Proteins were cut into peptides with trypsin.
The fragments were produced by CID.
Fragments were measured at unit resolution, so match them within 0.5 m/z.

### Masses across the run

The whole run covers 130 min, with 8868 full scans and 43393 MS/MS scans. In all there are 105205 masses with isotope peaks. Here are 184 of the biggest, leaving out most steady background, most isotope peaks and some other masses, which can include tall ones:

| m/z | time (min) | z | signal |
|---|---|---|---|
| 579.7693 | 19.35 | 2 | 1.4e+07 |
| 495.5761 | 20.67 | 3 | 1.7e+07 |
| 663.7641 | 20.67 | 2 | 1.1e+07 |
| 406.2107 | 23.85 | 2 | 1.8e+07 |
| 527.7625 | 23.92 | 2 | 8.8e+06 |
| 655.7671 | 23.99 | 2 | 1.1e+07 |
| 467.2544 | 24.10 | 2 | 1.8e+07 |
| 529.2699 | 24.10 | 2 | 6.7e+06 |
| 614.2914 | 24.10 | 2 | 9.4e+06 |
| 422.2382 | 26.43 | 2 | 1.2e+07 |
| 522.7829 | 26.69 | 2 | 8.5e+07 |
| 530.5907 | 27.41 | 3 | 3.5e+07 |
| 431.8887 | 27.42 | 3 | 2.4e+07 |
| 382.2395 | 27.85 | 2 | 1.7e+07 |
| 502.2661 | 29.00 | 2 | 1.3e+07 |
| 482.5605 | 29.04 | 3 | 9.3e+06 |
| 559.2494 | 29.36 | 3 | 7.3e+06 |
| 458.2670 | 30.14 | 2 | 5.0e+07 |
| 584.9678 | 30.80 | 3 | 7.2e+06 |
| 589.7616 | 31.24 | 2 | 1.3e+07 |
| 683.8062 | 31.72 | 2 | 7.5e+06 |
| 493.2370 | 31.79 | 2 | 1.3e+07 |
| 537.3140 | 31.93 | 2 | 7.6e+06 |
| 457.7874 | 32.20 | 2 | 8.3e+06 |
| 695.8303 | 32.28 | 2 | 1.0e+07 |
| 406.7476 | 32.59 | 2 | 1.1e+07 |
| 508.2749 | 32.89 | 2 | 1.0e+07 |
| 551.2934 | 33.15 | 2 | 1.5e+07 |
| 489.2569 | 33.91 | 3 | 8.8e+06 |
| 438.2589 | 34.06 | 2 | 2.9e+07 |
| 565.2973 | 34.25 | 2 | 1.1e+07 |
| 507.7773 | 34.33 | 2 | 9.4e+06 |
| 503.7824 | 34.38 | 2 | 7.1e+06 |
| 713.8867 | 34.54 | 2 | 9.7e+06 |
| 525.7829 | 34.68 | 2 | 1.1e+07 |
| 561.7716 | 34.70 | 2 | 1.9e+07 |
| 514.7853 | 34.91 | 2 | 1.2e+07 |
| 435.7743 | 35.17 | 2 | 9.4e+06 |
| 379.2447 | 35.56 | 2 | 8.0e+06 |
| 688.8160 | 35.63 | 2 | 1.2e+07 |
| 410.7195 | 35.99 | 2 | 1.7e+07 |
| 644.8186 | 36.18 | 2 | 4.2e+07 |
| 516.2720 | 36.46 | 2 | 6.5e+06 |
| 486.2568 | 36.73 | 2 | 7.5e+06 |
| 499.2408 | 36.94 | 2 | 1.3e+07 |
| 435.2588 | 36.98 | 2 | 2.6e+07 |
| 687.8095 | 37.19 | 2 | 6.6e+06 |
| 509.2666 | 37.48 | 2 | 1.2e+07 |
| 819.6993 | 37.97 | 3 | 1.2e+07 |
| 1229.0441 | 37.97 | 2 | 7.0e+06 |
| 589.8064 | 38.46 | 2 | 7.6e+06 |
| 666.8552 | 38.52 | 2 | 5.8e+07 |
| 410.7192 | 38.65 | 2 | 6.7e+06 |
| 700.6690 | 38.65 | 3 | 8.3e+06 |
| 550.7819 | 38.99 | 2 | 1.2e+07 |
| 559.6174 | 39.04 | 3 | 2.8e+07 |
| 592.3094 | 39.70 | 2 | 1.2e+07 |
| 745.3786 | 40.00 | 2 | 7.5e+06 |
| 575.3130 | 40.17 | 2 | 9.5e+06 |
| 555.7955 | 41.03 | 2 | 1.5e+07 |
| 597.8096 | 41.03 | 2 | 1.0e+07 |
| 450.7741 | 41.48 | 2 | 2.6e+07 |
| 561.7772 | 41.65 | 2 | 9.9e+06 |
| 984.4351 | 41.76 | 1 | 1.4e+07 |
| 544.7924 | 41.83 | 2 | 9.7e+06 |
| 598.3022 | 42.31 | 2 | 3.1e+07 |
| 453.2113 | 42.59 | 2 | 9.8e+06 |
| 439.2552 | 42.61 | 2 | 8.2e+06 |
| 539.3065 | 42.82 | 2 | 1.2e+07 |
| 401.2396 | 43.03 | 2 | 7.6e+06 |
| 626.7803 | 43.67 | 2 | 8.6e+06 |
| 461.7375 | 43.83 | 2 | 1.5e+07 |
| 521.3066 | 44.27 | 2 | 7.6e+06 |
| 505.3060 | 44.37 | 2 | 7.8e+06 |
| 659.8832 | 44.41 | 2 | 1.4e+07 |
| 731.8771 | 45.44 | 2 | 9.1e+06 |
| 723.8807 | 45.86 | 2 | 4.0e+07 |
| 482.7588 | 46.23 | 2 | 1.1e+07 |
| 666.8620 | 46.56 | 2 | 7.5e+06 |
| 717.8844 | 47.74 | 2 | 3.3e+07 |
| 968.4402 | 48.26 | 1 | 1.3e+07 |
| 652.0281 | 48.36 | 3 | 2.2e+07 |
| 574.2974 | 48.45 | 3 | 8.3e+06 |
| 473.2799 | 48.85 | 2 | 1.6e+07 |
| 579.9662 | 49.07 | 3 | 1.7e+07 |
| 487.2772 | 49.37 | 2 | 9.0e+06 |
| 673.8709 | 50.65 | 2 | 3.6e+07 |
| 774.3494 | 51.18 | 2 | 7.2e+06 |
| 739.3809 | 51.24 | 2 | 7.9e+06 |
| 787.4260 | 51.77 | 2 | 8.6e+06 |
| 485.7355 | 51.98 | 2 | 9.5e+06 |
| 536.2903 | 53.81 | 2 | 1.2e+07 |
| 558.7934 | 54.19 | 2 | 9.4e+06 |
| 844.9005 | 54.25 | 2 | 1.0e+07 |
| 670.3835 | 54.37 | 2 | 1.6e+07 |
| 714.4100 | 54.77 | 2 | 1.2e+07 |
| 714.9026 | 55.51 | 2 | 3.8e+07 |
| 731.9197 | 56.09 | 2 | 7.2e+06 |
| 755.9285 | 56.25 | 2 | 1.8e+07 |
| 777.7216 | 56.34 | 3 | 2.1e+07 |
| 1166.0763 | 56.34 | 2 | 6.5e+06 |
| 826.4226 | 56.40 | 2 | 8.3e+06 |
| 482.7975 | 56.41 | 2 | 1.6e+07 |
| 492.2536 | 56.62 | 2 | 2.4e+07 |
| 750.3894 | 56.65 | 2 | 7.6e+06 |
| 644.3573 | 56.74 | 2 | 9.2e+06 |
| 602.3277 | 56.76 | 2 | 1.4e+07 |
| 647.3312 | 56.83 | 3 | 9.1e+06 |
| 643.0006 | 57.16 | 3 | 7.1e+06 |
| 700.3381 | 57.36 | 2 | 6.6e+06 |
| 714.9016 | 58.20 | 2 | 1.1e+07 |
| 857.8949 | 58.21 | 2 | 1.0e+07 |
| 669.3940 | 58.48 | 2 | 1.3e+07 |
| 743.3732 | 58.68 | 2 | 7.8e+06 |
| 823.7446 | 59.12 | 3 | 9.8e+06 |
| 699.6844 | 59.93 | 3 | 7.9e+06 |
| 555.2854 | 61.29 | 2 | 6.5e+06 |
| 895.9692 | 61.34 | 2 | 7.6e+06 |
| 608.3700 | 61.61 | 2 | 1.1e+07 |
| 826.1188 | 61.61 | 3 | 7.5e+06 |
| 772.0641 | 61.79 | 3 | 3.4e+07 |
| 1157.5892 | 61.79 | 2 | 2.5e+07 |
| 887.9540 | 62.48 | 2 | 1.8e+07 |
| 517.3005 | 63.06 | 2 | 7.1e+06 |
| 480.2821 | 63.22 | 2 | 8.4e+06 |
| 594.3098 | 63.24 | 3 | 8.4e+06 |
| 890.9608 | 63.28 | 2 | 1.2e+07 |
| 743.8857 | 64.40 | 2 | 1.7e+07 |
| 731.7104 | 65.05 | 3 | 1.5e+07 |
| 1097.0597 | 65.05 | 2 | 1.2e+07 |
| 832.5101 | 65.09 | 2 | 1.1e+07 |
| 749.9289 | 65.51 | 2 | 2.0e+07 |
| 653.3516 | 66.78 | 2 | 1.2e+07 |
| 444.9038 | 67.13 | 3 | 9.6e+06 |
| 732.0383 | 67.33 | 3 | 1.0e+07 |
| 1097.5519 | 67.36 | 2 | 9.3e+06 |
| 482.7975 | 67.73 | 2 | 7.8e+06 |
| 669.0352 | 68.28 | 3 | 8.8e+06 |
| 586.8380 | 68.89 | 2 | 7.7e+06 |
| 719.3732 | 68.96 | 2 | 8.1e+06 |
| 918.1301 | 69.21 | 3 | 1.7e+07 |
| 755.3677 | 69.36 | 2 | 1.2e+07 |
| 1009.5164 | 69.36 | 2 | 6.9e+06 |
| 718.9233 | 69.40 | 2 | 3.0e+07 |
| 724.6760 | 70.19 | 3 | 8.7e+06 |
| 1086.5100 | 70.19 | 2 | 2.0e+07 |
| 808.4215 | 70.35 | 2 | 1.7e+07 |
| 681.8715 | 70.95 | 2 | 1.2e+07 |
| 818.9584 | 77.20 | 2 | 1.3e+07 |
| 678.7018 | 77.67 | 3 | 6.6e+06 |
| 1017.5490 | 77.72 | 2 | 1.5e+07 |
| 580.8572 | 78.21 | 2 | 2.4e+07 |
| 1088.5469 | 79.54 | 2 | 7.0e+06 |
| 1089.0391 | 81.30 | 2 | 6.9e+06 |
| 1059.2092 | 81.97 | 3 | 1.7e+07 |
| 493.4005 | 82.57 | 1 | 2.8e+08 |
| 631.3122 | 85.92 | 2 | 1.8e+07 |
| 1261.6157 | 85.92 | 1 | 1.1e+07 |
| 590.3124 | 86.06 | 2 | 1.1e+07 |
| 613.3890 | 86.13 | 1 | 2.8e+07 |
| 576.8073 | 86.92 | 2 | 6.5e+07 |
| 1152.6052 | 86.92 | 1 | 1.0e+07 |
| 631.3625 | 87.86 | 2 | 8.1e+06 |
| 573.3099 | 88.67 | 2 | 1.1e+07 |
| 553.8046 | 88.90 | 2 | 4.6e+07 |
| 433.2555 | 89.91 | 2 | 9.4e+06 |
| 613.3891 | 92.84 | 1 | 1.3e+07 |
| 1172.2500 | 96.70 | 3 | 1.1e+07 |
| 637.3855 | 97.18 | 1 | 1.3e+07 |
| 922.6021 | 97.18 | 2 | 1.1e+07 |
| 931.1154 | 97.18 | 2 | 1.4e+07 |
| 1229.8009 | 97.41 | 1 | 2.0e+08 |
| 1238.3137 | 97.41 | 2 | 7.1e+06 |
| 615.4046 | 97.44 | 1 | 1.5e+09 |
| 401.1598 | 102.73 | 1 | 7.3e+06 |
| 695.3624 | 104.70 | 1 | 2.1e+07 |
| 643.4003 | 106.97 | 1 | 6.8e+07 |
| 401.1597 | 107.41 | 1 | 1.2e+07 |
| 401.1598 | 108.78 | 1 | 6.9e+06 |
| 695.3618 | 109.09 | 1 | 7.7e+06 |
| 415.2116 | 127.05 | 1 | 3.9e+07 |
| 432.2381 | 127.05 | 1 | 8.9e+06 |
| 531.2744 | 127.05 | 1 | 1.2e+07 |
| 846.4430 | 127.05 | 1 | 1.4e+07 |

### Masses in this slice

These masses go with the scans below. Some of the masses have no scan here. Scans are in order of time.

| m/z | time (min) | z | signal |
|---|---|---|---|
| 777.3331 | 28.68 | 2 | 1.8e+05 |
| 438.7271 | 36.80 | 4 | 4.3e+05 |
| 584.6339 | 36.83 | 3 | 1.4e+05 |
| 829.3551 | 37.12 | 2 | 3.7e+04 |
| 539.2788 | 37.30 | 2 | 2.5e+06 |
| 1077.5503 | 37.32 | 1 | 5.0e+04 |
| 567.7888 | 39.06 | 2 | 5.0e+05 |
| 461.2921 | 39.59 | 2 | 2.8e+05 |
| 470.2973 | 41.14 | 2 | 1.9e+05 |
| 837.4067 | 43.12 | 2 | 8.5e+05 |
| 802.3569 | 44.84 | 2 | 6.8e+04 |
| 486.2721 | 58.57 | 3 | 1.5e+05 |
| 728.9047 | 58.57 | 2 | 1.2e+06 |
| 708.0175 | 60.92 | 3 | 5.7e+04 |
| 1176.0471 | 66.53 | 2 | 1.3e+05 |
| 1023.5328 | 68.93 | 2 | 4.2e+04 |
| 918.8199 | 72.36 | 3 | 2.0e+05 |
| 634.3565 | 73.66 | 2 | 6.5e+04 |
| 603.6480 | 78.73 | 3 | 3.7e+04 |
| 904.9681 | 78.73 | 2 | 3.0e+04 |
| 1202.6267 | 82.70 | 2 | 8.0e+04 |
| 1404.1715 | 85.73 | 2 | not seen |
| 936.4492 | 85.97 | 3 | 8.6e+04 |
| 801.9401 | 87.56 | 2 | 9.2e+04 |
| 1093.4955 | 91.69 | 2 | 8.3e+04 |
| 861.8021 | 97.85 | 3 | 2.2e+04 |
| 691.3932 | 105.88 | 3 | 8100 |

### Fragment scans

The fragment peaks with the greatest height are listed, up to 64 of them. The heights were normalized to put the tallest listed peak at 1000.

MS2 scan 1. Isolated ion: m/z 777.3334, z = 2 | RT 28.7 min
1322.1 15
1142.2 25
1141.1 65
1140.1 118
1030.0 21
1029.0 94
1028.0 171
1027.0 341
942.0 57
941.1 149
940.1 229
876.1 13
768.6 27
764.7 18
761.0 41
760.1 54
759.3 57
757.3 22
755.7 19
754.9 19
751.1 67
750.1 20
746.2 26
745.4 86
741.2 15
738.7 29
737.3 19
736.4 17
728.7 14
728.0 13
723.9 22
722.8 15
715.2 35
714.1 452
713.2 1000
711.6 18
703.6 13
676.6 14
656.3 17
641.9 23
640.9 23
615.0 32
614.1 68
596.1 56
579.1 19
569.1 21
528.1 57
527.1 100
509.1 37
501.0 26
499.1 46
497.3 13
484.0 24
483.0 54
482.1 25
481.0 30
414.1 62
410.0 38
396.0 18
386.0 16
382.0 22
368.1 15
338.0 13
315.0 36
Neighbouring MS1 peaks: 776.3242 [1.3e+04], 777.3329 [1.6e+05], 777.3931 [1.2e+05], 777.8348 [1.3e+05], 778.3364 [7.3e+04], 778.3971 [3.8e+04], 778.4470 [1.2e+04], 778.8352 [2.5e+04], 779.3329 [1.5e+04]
Fragment matches: 315.0 = b(4), 414.1 = b(5), 499.1 = a(6), 509.1 = b(6)-H2O, 527.1 = b(6), 596.1 = b(7)-H2O, 614.1 = b(7), 615.0 = b(7) isotope, 640.9 = y(5), 713.2 = y(13)(2+), 940.1 = y(8), 941.1 = y(8) isotope, 1027.0 = y(9), 1028.0 = y(9) isotope, 1140.1 = y(10), 1141.1 = y(10) isotope
Shortlist:
#1 AGADVISPSDM(ox)M(ox)DGR 0.99

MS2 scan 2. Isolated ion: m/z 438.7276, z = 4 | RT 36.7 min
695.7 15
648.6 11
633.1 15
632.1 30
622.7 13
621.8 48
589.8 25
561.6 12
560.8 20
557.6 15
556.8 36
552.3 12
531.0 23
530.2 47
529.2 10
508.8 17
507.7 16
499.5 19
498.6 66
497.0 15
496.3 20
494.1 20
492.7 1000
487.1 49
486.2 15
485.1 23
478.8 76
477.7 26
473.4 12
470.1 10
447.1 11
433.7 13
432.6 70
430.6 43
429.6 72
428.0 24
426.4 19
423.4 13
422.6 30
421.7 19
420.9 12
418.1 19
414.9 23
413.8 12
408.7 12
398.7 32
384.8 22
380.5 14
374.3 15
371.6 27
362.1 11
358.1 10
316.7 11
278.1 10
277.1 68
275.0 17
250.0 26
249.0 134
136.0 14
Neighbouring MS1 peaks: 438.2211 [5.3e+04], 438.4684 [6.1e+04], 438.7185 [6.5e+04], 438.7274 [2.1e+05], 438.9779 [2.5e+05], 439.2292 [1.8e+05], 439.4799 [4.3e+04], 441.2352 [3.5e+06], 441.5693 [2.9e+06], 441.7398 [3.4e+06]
Fragment matches: 249.0 = a(2), 277.1 = b(2), 428.0 = y(4), 478.8 = y(9)(2+), 485.1 = y(5), 492.7 = y(14)(3+), 632.1 = y(6), 633.1 = y(6) isotope
Shortlist:
#1 YIGPEHVPVQFGGHSK 0.99

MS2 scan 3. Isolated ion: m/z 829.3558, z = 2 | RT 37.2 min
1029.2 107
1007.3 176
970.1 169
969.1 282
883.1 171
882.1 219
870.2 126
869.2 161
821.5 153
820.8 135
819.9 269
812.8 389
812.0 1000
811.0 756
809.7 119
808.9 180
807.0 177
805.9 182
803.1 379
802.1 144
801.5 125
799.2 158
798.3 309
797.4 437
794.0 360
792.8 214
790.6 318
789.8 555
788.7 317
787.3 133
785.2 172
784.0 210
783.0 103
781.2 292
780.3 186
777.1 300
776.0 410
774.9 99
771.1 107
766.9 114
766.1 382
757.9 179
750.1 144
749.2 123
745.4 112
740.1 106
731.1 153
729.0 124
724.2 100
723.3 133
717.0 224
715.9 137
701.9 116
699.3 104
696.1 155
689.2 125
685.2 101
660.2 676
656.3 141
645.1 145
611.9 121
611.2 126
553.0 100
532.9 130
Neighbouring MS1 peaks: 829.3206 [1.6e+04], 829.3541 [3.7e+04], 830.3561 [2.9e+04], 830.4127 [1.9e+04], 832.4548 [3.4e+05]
Fragment matches: none made
Shortlist: unidentified

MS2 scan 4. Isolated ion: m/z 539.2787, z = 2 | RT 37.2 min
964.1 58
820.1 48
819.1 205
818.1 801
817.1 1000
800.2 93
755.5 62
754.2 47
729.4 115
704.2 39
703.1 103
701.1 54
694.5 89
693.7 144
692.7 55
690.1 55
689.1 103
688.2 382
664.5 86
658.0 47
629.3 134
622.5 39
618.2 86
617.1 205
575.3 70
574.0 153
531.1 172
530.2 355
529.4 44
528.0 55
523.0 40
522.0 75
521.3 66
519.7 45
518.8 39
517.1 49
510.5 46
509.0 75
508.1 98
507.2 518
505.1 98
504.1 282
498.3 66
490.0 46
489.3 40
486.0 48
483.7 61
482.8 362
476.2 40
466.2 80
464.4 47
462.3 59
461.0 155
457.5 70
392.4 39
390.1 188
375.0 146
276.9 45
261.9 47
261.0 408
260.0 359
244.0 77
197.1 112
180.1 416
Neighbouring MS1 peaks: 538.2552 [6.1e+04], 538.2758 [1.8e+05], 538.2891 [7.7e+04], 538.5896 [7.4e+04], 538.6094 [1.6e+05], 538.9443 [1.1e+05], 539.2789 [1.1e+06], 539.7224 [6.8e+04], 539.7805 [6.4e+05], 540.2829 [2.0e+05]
Fragment matches: 260.0 = y(2), 261.0 = b(2), 375.0 = y(3), 390.1 = b(3), 461.0 = b(4), 482.8 = y(8)(2+), 486.0 = y(4)-H2O, 504.1 = y(4), 505.1 = y(4) isotope, 530.2 = prec-H2O(2+), 574.0 = b(5), 617.1 = y(5), 618.2 = y(5) isotope, 688.2 = y(6), 689.1 = y(6) isotope, 703.1 = b(6), 704.2 = b(6) isotope, 800.2 = b(7)-H2O or y(7)-NH3, 817.1 = y(7), 964.1 = y(8)
Shortlist:
#1 LM(ox)EAIEDLK 0.99

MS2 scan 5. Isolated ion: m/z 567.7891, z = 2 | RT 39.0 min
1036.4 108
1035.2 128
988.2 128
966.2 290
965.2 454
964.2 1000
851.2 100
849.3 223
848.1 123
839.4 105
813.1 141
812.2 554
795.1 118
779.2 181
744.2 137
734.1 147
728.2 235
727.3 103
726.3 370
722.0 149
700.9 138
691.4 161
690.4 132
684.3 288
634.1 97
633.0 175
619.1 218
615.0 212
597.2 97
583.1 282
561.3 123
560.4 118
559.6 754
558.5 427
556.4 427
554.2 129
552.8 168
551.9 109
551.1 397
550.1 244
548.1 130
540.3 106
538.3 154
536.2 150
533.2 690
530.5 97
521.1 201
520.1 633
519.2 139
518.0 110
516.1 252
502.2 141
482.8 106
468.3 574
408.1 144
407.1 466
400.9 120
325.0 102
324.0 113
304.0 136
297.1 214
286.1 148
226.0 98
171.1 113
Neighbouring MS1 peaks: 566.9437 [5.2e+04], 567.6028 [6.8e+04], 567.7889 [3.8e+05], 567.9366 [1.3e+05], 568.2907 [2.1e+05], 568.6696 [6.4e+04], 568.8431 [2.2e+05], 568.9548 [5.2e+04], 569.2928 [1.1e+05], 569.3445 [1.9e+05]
Fragment matches: 171.1 = b(2), 286.1 = b(3), 400.9 = b(4), 407.1 = y(3), 408.1 = y(3) isotope, 482.8 = y(8)(2+), 502.2 = y(4)-H2O, 516.1 = b(5), 520.1 = y(4), 521.1 = y(4) isotope, 558.5 = prec-H2O(2+), 559.6 = prec-NH3(2+), 597.2 = b(6)-H2O, 615.0 = b(6), 619.1 = y(5), 728.2 = b(7), 734.1 = y(6), 849.3 = y(7), 964.2 = y(8), 965.2 = y(8) isotope, 988.2 = b(9), 1035.2 = y(9)
Shortlist:
#1 VADDDVIM(ox)IK 0.85
#2 VADDDVLM(ox)IK 0.15
These differ only by I and L, which have the same mass.

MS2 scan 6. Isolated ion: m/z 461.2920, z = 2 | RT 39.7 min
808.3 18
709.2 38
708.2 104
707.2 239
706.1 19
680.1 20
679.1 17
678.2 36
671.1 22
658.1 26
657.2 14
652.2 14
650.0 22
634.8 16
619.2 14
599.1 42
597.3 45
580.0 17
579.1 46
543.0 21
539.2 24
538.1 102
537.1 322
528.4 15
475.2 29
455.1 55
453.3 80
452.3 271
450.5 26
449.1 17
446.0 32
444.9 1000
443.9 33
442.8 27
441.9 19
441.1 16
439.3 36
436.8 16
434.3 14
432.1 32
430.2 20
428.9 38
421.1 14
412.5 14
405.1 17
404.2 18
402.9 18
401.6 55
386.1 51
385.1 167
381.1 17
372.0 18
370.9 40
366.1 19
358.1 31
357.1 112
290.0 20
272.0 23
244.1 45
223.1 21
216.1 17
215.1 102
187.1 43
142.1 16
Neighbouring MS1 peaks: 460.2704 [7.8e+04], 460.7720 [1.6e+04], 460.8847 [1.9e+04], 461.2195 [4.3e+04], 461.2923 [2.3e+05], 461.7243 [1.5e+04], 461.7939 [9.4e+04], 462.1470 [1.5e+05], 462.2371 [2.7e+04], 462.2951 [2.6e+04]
Fragment matches: 187.1 = a(2), 215.1 = b(2), 272.0 = b(3), 357.1 = a(4), 385.1 = b(4), 386.1 = b(4) isotope, 452.3 = prec-H2O(2+), 537.1 = y(5), 538.1 = y(5) isotope, 579.1 = b(6), 580.0 = b(6) isotope, 678.2 = b(7), 679.1 = b(7) isotope, 707.2 = y(7), 708.2 = y(7) isotope
Shortlist:
#1 ITGIPPVPK 0.98

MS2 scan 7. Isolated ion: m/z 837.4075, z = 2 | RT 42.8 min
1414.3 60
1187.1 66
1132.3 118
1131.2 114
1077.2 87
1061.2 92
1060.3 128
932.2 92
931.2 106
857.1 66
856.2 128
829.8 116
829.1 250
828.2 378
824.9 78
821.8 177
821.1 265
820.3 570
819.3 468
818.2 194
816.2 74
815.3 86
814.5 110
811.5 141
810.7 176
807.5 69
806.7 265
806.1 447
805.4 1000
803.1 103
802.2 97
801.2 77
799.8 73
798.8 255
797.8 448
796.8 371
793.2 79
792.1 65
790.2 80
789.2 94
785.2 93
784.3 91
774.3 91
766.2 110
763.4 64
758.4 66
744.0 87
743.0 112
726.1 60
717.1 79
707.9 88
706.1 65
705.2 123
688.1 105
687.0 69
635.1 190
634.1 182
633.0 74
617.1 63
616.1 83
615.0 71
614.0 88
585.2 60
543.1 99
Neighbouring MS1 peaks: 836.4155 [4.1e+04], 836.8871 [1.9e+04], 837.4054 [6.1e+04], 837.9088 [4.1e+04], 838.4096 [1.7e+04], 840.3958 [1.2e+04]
Fragment matches: 543.1 = b(4), 614.0 = b(5), 616.1 = y(5), 707.9 = b(12)(2+), 717.1 = y(6), 743.0 = b(6), 801.2 = y(7)-NH3, 818.2 = y(7), 828.2 = prec-H2O(2+), 856.2 = b(7), 857.1 = b(7) isotope, 931.2 = y(8), 1060.3 = y(9), 1061.2 = y(9) isotope, 1414.3 = b(12)
Shortlist:
#1 (ac)-TM(ox)DHAELTTEQVLK 0.99

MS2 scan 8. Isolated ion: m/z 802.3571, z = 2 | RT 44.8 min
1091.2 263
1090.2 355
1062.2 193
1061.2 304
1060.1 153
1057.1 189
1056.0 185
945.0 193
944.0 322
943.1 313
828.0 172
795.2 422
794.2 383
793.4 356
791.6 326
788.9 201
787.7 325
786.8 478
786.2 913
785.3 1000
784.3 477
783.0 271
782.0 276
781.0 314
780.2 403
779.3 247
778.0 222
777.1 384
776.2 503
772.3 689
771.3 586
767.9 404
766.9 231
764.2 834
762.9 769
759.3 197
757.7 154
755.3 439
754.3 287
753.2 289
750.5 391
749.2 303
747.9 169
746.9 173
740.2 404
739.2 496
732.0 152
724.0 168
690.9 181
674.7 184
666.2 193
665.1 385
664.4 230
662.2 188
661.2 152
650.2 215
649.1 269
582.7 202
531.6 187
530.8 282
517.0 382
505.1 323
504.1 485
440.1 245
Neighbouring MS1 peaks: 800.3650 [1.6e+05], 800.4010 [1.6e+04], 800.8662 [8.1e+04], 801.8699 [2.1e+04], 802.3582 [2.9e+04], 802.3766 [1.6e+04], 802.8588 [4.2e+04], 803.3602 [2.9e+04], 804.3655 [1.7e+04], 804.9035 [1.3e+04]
Fragment matches: 661.2 = b(6), 664.4 = y(12)(2+), 665.1 = y(6), 666.2 = y(6) isotope, 776.2 = b(7), 793.4 = prec-H2O(2+), 943.1 = y(8)
Shortlist:
#1 YIAEALDYC(cam)SGEGR 0.90

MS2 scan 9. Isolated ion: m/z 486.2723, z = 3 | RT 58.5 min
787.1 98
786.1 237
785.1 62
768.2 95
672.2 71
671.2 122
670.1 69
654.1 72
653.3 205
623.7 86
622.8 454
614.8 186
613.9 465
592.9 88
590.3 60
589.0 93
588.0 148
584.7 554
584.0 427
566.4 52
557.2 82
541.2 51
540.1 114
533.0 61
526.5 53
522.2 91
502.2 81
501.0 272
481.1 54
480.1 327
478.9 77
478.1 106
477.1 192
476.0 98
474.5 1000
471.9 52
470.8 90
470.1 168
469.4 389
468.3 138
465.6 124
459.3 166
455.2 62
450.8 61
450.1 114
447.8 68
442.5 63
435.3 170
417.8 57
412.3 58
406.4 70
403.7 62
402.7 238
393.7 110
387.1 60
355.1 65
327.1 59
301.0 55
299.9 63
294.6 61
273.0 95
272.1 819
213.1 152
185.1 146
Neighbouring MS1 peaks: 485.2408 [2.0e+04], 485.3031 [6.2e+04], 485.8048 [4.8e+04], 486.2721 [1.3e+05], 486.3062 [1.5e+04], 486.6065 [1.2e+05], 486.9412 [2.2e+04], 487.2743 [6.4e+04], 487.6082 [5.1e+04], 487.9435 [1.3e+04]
Fragment matches: 185.1 = a(2), 213.1 = b(2), 272.1 = y(2), 327.1 = b(6)(2+), 387.1 = y(3), 402.7 = y(7)(2+), 435.3 = b(8)(2+), 459.3 = y(8)(2+), 480.1 = prec-H2O(3+), 501.0 = y(4), 502.2 = y(4) isotope, 522.2 = b(5)-H2O, 540.1 = b(5), 541.2 = b(5) isotope, 566.4 = y(10)(2+), 584.0 = b(11)-H2O(2+), 588.0 = y(5), 622.8 = y(11)(2+), 653.3 = b(6), 654.1 = b(6) isotope, 768.2 = b(7)
Shortlist:
#1 VLITILDTSNDPR 0.99

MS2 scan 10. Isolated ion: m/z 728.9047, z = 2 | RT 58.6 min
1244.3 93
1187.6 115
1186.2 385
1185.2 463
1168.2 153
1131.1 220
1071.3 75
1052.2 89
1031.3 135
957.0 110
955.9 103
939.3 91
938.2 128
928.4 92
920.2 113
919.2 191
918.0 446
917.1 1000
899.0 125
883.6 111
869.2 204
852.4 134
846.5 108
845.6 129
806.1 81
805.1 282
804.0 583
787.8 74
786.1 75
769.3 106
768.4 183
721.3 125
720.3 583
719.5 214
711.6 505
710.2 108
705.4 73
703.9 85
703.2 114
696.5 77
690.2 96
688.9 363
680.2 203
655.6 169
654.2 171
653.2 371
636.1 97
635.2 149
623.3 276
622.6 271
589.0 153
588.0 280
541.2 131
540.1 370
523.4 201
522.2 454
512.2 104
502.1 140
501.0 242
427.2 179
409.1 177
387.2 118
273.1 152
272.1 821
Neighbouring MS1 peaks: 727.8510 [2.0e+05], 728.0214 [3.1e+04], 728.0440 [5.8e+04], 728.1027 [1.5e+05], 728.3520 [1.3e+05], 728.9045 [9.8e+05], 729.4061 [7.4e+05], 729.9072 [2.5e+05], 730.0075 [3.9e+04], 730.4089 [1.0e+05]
The same neutral mass as scan 9, at another charge and at about the same time. Recurring here: that scan's b(5), b(6), b(7), y(2), y(4), y(5) and y(11)(2+).
Fragment matches: 272.1 = y(2), 409.1 = b(4)-H2O, 427.2 = b(4), 501.0 = y(4), 512.2 = a(5), 522.2 = b(5)-H2O, 540.1 = b(5), 541.2 = b(5) isotope, 588.0 = y(5), 622.6 = y(11)(2+), 635.2 = b(6)-H2O, 653.2 = b(6), 654.2 = b(6) isotope, 688.9 = y(6), 719.5 = prec-H2O(2+), 768.4 = b(7), 769.3 = b(7) isotope, 786.1 = y(7)-H2O, 804.0 = y(7), 805.1 = y(7) isotope, 869.2 = b(8), 917.1 = y(8), 918.0 = y(8) isotope, 938.2 = b(9)-H2O, 939.3 = b(9)-H2O isotope, 1052.2 = b(10)-H2O, 1131.1 = y(10), 1168.2 = b(11)-NH3, 1185.2 = b(11), 1186.2 = b(11) isotope, 1244.3 = y(11)
Shortlist:
#1 VLITILDTSNDPR 0.99

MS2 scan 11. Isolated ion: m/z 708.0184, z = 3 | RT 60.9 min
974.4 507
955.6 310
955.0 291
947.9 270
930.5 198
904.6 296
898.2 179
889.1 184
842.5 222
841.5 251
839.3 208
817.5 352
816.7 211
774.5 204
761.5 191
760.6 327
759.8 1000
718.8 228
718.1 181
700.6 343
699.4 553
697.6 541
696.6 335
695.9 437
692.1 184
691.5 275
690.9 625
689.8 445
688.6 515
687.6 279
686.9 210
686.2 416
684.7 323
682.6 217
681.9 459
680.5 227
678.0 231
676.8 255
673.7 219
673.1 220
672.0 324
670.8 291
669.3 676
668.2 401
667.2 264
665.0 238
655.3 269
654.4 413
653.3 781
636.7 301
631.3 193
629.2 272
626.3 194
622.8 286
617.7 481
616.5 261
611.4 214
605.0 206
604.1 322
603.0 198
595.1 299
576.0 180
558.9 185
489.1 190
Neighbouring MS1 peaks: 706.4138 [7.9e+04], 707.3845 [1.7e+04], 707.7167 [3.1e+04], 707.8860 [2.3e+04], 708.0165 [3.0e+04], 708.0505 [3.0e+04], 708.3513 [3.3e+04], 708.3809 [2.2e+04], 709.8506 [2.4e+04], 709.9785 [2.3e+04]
Fragment matches: 489.1 = y(5), 604.1 = y(6), 617.7 = b(10)(2+), 653.3 = b(11)(2+), 759.8 = b(13)(2+), 817.5 = y(8) or b(14)(2+), 974.4 = b(8) or b(18)(2+)
Shortlist:
#1 HYQPYGDIFIANVDGSGIR 0.95

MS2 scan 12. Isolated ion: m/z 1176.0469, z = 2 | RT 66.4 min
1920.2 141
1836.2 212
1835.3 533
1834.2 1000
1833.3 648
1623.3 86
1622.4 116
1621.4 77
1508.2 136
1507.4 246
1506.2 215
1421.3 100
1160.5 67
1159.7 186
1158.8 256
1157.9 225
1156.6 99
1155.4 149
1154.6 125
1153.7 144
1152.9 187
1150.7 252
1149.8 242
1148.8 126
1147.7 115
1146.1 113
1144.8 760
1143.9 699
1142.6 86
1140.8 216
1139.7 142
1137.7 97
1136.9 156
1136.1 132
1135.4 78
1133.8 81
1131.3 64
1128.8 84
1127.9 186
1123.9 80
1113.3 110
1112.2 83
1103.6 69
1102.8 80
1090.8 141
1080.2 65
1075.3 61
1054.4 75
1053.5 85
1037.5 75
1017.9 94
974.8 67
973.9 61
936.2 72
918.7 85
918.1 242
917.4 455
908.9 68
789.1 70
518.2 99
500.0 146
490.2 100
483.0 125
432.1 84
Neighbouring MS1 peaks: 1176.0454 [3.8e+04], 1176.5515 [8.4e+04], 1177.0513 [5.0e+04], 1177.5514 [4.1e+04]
Fragment matches: 908.9 = y(16)-H2O(2+), 917.4 = y(16)(2+), 918.7 = y(7)-H2O, 1017.9 = y(18)(2+), 1143.9 = y(9)-NH3, 1147.7 = y(20)(2+), 1834.2 = y(16), 1835.3 = y(16) isotope, 1920.2 = b(18)
Shortlist:
#1 GLM(ox)SIPDDGTTSSHFIEDWVK 0.99

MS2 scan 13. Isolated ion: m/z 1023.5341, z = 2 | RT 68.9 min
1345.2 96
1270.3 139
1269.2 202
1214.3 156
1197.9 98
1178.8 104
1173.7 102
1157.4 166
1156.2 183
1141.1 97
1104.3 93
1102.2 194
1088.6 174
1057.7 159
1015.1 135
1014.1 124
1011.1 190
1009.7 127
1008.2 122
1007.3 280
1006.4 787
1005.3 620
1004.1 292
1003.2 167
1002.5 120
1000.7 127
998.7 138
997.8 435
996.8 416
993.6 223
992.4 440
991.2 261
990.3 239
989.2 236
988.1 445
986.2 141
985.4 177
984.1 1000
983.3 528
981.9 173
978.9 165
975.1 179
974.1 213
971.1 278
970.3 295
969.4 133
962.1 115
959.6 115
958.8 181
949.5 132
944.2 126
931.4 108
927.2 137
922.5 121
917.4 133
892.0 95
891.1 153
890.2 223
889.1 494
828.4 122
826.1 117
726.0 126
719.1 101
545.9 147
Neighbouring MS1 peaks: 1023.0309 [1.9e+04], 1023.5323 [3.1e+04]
Fragment matches: none made
Shortlist: unidentified

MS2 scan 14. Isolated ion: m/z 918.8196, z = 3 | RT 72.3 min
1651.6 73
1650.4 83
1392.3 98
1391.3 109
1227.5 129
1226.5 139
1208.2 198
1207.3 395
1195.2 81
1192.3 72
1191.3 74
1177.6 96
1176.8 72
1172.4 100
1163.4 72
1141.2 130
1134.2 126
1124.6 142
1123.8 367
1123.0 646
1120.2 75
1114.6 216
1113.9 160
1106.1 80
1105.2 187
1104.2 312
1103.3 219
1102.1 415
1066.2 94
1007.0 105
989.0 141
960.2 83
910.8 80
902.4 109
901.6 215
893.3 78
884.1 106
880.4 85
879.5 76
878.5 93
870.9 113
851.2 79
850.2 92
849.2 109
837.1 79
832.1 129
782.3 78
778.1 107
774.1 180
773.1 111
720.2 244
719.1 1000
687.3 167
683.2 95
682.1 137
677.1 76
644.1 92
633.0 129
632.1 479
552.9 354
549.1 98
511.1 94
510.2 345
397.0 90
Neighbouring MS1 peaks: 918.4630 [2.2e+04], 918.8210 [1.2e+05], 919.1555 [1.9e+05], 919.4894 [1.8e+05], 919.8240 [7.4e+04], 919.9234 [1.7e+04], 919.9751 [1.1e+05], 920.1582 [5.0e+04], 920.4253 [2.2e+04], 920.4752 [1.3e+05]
Fragment matches: 510.2 = b(5), 511.1 = b(5) isotope, 549.1 = y(4), 552.9 = y(10)(2+), 782.3 = y(15)(2+), 960.2 = y(18)(2+), 989.0 = b(20)(2+), 1123.0 = y(21)(2+), 1177.6 = b(23)(2+), 1226.5 = b(24)(2+)
Shortlist:
#1 LIIAVPNDNLQSIGSDPSAATQFVQR 0.90

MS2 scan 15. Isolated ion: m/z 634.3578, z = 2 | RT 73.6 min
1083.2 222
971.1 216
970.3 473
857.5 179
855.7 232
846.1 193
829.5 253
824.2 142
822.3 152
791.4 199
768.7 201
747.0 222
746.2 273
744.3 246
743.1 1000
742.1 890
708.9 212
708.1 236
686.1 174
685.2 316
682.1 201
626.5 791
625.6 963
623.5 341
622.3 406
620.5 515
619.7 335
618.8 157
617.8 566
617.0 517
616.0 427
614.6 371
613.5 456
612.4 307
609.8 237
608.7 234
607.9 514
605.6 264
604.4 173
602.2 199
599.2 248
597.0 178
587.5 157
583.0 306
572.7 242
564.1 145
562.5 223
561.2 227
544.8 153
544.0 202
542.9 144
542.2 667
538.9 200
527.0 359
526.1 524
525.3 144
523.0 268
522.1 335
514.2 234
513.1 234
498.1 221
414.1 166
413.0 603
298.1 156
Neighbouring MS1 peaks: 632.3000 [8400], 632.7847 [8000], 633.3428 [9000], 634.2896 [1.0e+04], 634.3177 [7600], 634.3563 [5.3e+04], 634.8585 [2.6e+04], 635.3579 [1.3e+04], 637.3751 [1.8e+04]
Fragment matches: 298.1 = b(3), 413.0 = b(4), 414.1 = b(4) isotope, 498.1 = a(5), 522.1 = y(4), 526.1 = b(5), 542.2 = y(9)(2+), 583.0 = b(6), 685.2 = y(5), 686.1 = y(5) isotope, 742.1 = y(6), 746.2 = b(7), 970.3 = y(8), 971.1 = y(8) isotope
Shortlist:
#1 LAIDIGYSFLR 0.98

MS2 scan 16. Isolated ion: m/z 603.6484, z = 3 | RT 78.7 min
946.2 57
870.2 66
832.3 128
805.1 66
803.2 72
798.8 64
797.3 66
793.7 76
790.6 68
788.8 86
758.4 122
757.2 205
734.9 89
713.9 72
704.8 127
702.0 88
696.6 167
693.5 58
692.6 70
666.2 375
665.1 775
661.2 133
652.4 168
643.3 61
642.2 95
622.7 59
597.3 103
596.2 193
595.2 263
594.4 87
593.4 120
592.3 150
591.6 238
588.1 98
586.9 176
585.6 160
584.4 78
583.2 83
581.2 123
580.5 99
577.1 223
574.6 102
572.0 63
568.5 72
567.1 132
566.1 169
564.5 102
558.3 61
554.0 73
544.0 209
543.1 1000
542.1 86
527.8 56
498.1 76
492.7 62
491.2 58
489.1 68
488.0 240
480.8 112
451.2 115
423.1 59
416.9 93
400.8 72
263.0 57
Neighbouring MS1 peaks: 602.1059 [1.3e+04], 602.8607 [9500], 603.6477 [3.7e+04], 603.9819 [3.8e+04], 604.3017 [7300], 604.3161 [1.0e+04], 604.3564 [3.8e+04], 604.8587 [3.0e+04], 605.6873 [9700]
Fragment matches: 480.8 = b(9)-H2O(2+), 652.4 = b(12)-H2O(2+), 704.8 = y(13)(2+), 832.3 = b(16)(2+)
Shortlist:
#1 TDAIYEATLETIANVGK 0.90

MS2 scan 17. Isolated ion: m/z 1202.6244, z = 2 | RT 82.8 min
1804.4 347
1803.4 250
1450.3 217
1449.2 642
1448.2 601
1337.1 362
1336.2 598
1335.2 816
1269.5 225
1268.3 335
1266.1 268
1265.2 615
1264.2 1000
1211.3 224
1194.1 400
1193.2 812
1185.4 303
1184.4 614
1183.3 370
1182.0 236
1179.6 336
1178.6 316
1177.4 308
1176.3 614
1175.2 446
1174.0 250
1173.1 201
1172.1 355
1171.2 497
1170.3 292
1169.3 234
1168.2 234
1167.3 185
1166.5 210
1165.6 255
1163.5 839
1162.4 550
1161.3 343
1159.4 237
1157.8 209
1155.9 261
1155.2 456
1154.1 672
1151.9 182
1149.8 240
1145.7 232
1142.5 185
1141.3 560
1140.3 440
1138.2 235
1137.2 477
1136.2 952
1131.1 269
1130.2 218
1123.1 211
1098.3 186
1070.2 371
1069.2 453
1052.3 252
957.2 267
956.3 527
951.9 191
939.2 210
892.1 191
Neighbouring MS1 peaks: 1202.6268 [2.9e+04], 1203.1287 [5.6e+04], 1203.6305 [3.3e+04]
Fragment matches: 892.1 = y(9), 939.2 = b(10)-NH3, 951.9 = y(20)(2+), 956.3 = b(10), 957.2 = b(10) isotope, 1052.3 = b(11)-NH3, 1069.2 = b(11), 1070.2 = b(11) isotope, 1136.2 = y(11), 1137.2 = y(11) isotope, 1140.3 = b(12), 1157.8 = y(24)-H2O(2+), 1193.2 = y(12), 1194.1 = y(12) isotope, 1211.3 = b(13), 1264.2 = y(13), 1265.2 = y(13) isotope, 1268.3 = b(14), 1269.5 = b(14) isotope, 1335.2 = y(14), 1336.2 = y(14) isotope, 1448.2 = y(15), 1449.2 = y(15) isotope
Shortlist:
#1 AIGFIVGANILAAGPFSGGSM(ox)NPAR 0.60

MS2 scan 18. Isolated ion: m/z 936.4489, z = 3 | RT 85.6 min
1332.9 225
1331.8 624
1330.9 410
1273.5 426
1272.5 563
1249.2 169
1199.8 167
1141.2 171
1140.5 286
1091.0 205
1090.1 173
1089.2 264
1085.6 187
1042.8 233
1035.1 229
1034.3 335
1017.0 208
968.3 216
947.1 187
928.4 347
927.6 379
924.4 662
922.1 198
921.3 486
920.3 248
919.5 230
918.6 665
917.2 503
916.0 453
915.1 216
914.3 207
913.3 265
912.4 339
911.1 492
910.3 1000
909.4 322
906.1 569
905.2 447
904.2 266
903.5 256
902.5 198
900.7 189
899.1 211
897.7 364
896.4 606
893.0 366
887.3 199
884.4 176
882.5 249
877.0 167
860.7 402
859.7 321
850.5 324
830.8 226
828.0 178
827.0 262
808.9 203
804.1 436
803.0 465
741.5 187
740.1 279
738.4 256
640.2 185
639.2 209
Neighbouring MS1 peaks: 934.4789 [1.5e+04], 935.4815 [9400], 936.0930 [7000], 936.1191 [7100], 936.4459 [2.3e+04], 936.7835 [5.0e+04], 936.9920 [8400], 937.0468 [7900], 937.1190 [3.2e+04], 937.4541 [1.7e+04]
Fragment matches: 639.2 = y(5), 859.7 = b(17)(2+), 902.5 = y(15)(2+), 1034.3 = b(20)(2+), 1331.8 = y(11), 1332.9 = y(11) isotope
Shortlist:
#1 IGVSSFSGPDGPFEVEIFDSTETYVK 0.90

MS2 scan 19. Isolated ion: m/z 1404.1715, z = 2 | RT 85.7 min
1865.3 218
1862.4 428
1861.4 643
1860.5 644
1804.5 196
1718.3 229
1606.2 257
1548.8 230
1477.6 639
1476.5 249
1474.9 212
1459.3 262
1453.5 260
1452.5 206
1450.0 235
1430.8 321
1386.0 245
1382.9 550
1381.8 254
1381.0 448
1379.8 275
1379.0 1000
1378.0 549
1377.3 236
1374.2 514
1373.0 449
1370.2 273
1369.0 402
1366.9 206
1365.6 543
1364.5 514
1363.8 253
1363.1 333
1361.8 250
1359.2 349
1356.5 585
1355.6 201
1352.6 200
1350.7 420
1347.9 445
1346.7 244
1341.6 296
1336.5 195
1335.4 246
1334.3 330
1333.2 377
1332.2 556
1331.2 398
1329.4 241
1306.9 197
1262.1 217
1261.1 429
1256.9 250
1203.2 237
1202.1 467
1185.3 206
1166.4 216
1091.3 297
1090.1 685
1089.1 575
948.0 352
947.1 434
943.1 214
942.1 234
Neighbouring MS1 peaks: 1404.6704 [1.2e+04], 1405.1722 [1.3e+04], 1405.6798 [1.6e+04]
Fragment matches: 942.1 = y(8), 947.1 = b(10), 1089.1 = y(9), 1202.1 = y(10), 1203.2 = y(10) isotope, 1331.2 = y(11), 1377.3 = b(14), 1476.5 = b(15), 1860.5 = y(16), 1861.4 = y(16) isotope
Shortlist:
#1 IGVSSFSGPDGPFEVEIFDSTETYVK 0.90

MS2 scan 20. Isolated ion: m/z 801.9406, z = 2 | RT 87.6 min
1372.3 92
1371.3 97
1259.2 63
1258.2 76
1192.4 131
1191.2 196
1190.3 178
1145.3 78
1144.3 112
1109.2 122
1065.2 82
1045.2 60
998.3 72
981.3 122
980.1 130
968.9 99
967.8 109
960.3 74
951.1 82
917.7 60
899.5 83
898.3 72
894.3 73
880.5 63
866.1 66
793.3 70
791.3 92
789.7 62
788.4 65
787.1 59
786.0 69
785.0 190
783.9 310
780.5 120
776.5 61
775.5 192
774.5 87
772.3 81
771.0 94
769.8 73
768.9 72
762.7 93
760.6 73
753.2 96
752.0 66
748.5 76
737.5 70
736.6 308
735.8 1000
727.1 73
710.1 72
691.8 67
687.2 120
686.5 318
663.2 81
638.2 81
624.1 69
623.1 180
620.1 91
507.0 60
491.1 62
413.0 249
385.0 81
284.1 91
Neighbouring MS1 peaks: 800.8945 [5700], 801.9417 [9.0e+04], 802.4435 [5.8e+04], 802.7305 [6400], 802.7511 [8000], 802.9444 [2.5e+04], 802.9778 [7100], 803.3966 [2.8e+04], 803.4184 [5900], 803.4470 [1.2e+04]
Fragment matches: 284.1 = b(3), 385.0 = a(4), 413.0 = b(4), 623.1 = b(6), 624.1 = b(6) isotope, 710.1 = b(7), 898.3 = b(9), 980.1 = y(9), 1045.2 = b(10), 1144.3 = b(11), 1145.3 = b(11) isotope, 1190.3 = y(11), 1258.2 = b(12), 1259.2 = b(12) isotope, 1371.3 = b(13), 1372.3 = b(13) isotope
Shortlist:
#1 GLIEPISSTFVNLVN 0.99

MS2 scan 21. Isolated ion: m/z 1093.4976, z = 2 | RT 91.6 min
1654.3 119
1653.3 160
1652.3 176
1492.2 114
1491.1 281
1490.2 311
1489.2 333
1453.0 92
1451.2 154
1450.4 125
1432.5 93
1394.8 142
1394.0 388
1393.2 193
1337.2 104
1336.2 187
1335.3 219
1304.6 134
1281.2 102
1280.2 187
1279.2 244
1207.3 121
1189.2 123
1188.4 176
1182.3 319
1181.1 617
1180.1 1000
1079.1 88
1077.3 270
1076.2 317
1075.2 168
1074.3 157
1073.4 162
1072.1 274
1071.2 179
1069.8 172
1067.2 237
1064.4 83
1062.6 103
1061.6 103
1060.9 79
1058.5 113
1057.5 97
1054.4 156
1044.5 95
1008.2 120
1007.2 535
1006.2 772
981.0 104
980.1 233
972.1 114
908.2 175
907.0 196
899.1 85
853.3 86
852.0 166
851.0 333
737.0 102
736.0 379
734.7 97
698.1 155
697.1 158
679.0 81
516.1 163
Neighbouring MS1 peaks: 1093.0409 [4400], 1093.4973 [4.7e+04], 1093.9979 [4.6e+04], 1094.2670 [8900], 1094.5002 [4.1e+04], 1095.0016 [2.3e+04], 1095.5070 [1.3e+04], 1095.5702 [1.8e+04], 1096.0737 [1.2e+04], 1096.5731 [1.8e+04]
Fragment matches: 516.1 = b(5)-H2O, 679.0 = b(6)-H2O, 697.1 = b(6), 736.0 = y(6), 737.0 = y(6) isotope, 851.0 = y(7), 852.0 = y(7) isotope, 907.0 = b(8), 980.1 = y(8), 981.0 = y(8) isotope, 1006.2 = b(9), 1007.2 = b(9) isotope, 1075.2 = b(10)-H2O or y(9)-H2O, 1180.1 = y(10), 1181.1 = y(10) isotope, 1188.4 = b(11)-H2O, 1189.2 = b(11)-H2O isotope, 1279.2 = y(11), 1280.2 = y(11) isotope, 1335.3 = b(12), 1336.2 = b(12) isotope, 1432.5 = b(13)-H2O, 1450.4 = b(13), 1652.3 = y(14), 1653.3 = y(14) isotope
Shortlist:
#1 SFVAEYPIVSIEDPFDQDD 0.30

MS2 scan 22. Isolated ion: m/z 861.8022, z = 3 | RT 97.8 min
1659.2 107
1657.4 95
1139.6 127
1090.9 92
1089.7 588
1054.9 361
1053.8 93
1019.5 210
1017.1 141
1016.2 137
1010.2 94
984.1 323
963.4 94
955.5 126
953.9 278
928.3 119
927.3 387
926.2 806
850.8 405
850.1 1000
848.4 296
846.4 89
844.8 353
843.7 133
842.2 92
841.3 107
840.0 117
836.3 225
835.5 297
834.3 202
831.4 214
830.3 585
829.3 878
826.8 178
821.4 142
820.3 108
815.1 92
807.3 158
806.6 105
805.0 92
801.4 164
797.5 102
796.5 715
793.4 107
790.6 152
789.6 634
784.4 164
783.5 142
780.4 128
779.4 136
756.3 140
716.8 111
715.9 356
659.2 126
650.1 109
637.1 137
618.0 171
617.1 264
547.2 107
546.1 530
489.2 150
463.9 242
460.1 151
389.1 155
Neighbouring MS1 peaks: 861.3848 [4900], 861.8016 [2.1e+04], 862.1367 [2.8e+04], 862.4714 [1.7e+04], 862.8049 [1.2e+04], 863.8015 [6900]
Fragment matches: 463.9 = y(9)(2+), 489.2 = y(4), 546.1 = y(5) or b(5), 617.1 = y(6), 659.2 = b(6) or b(12)(2+), 715.9 = b(13)(2+), 784.4 = y(15)(2+), 820.3 = b(15)-H2O(2+), 829.3 = y(8), 830.3 = y(8) isotope, 926.2 = y(9), 927.3 = y(9) isotope, 953.9 = y(18)-H2O(2+), 963.4 = y(18)(2+), 984.1 = b(18)(2+), 1016.2 = b(9), 1019.5 = y(19)(2+) or b(19)(2+)
Shortlist:
#1 TSIEDLDELSTLLQVPLVAGTVNR 0.90

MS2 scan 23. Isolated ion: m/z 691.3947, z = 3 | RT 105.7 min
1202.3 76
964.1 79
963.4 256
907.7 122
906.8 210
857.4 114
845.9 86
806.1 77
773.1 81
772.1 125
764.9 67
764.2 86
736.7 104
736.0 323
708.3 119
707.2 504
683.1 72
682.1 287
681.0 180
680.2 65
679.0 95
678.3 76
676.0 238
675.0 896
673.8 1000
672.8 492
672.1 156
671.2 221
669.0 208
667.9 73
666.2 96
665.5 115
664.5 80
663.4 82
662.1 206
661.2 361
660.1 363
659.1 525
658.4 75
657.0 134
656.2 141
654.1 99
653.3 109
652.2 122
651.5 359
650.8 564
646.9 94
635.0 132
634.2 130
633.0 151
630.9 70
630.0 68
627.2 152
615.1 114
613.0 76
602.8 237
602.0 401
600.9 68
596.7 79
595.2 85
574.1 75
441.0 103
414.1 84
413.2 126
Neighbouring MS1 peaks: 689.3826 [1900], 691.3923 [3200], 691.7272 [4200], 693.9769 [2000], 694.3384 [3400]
Fragment matches: 413.2 = y(4)-NH3, 602.0 = y(6), 650.8 = b(13)(2+), 659.1 = y(7), 671.2 = y(14)(2+), 707.2 = b(14)(2+), 736.0 = b(15)(2+), 764.2 = b(16)(2+), 772.1 = y(8), 773.1 = y(8) isotope, 857.4 = b(18)(2+), 906.8 = b(19)(2+), 963.4 = b(20)(2+)
Shortlist:
#1 YAVADVLVDAALVLGGDAVLK 0.60

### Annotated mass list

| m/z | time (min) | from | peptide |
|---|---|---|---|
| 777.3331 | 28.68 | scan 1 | AGADVISPSDM(ox)M(ox)DGR |
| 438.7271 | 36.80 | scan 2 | YIGPEHVPVQFGGHSK |
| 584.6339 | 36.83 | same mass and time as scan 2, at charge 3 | YIGPEHVPVQFGGHSK |
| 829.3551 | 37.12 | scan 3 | no label |
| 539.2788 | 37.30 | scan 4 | LM(ox)EAIEDLK |
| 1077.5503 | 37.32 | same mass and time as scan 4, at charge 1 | LM(ox)EAIEDLK |
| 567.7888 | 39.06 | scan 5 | VADDDVIM(ox)IK |
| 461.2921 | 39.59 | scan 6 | ITGIPPVPK |
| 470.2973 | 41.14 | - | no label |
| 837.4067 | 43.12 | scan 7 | (ac)-TM(ox)DHAELTTEQVLK |
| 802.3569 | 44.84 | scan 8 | YIAEALDYC(cam)SGEGR |
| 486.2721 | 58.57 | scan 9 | VLITILDTSNDPR |
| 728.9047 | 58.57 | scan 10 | VLITILDTSNDPR |
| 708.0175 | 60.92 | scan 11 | HYQPYGDIFIANVDGSGIR |
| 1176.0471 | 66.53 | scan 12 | GLM(ox)SIPDDGTTSSHFIEDWVK |
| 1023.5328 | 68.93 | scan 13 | no label |
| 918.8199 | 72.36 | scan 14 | LIIAVPNDNLQSIGSDPSAATQFVQR |
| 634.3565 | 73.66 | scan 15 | LAIDIGYSFLR |
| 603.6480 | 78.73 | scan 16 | TDAIYEATLETIANVGK |
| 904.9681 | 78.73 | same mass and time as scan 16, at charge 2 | TDAIYEATLETIANVGK |
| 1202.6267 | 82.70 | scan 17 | AIGFIVGANILAAGPFSGGSM(ox)NPAR (uncertain) |
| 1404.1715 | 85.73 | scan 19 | IGVSSFSGPDGPFEVEIFDSTETYVK |
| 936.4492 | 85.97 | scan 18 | IGVSSFSGPDGPFEVEIFDSTETYVK |
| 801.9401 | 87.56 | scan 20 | GLIEPISSTFVNLVN |
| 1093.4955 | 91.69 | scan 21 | SFVAEYPIVSIEDPFDQDD (only a guess) |
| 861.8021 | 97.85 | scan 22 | TSIEDLDELSTLLQVPLVAGTVNR |
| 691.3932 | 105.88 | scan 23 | YAVADVLVDAALVLGGDAVLK (uncertain) |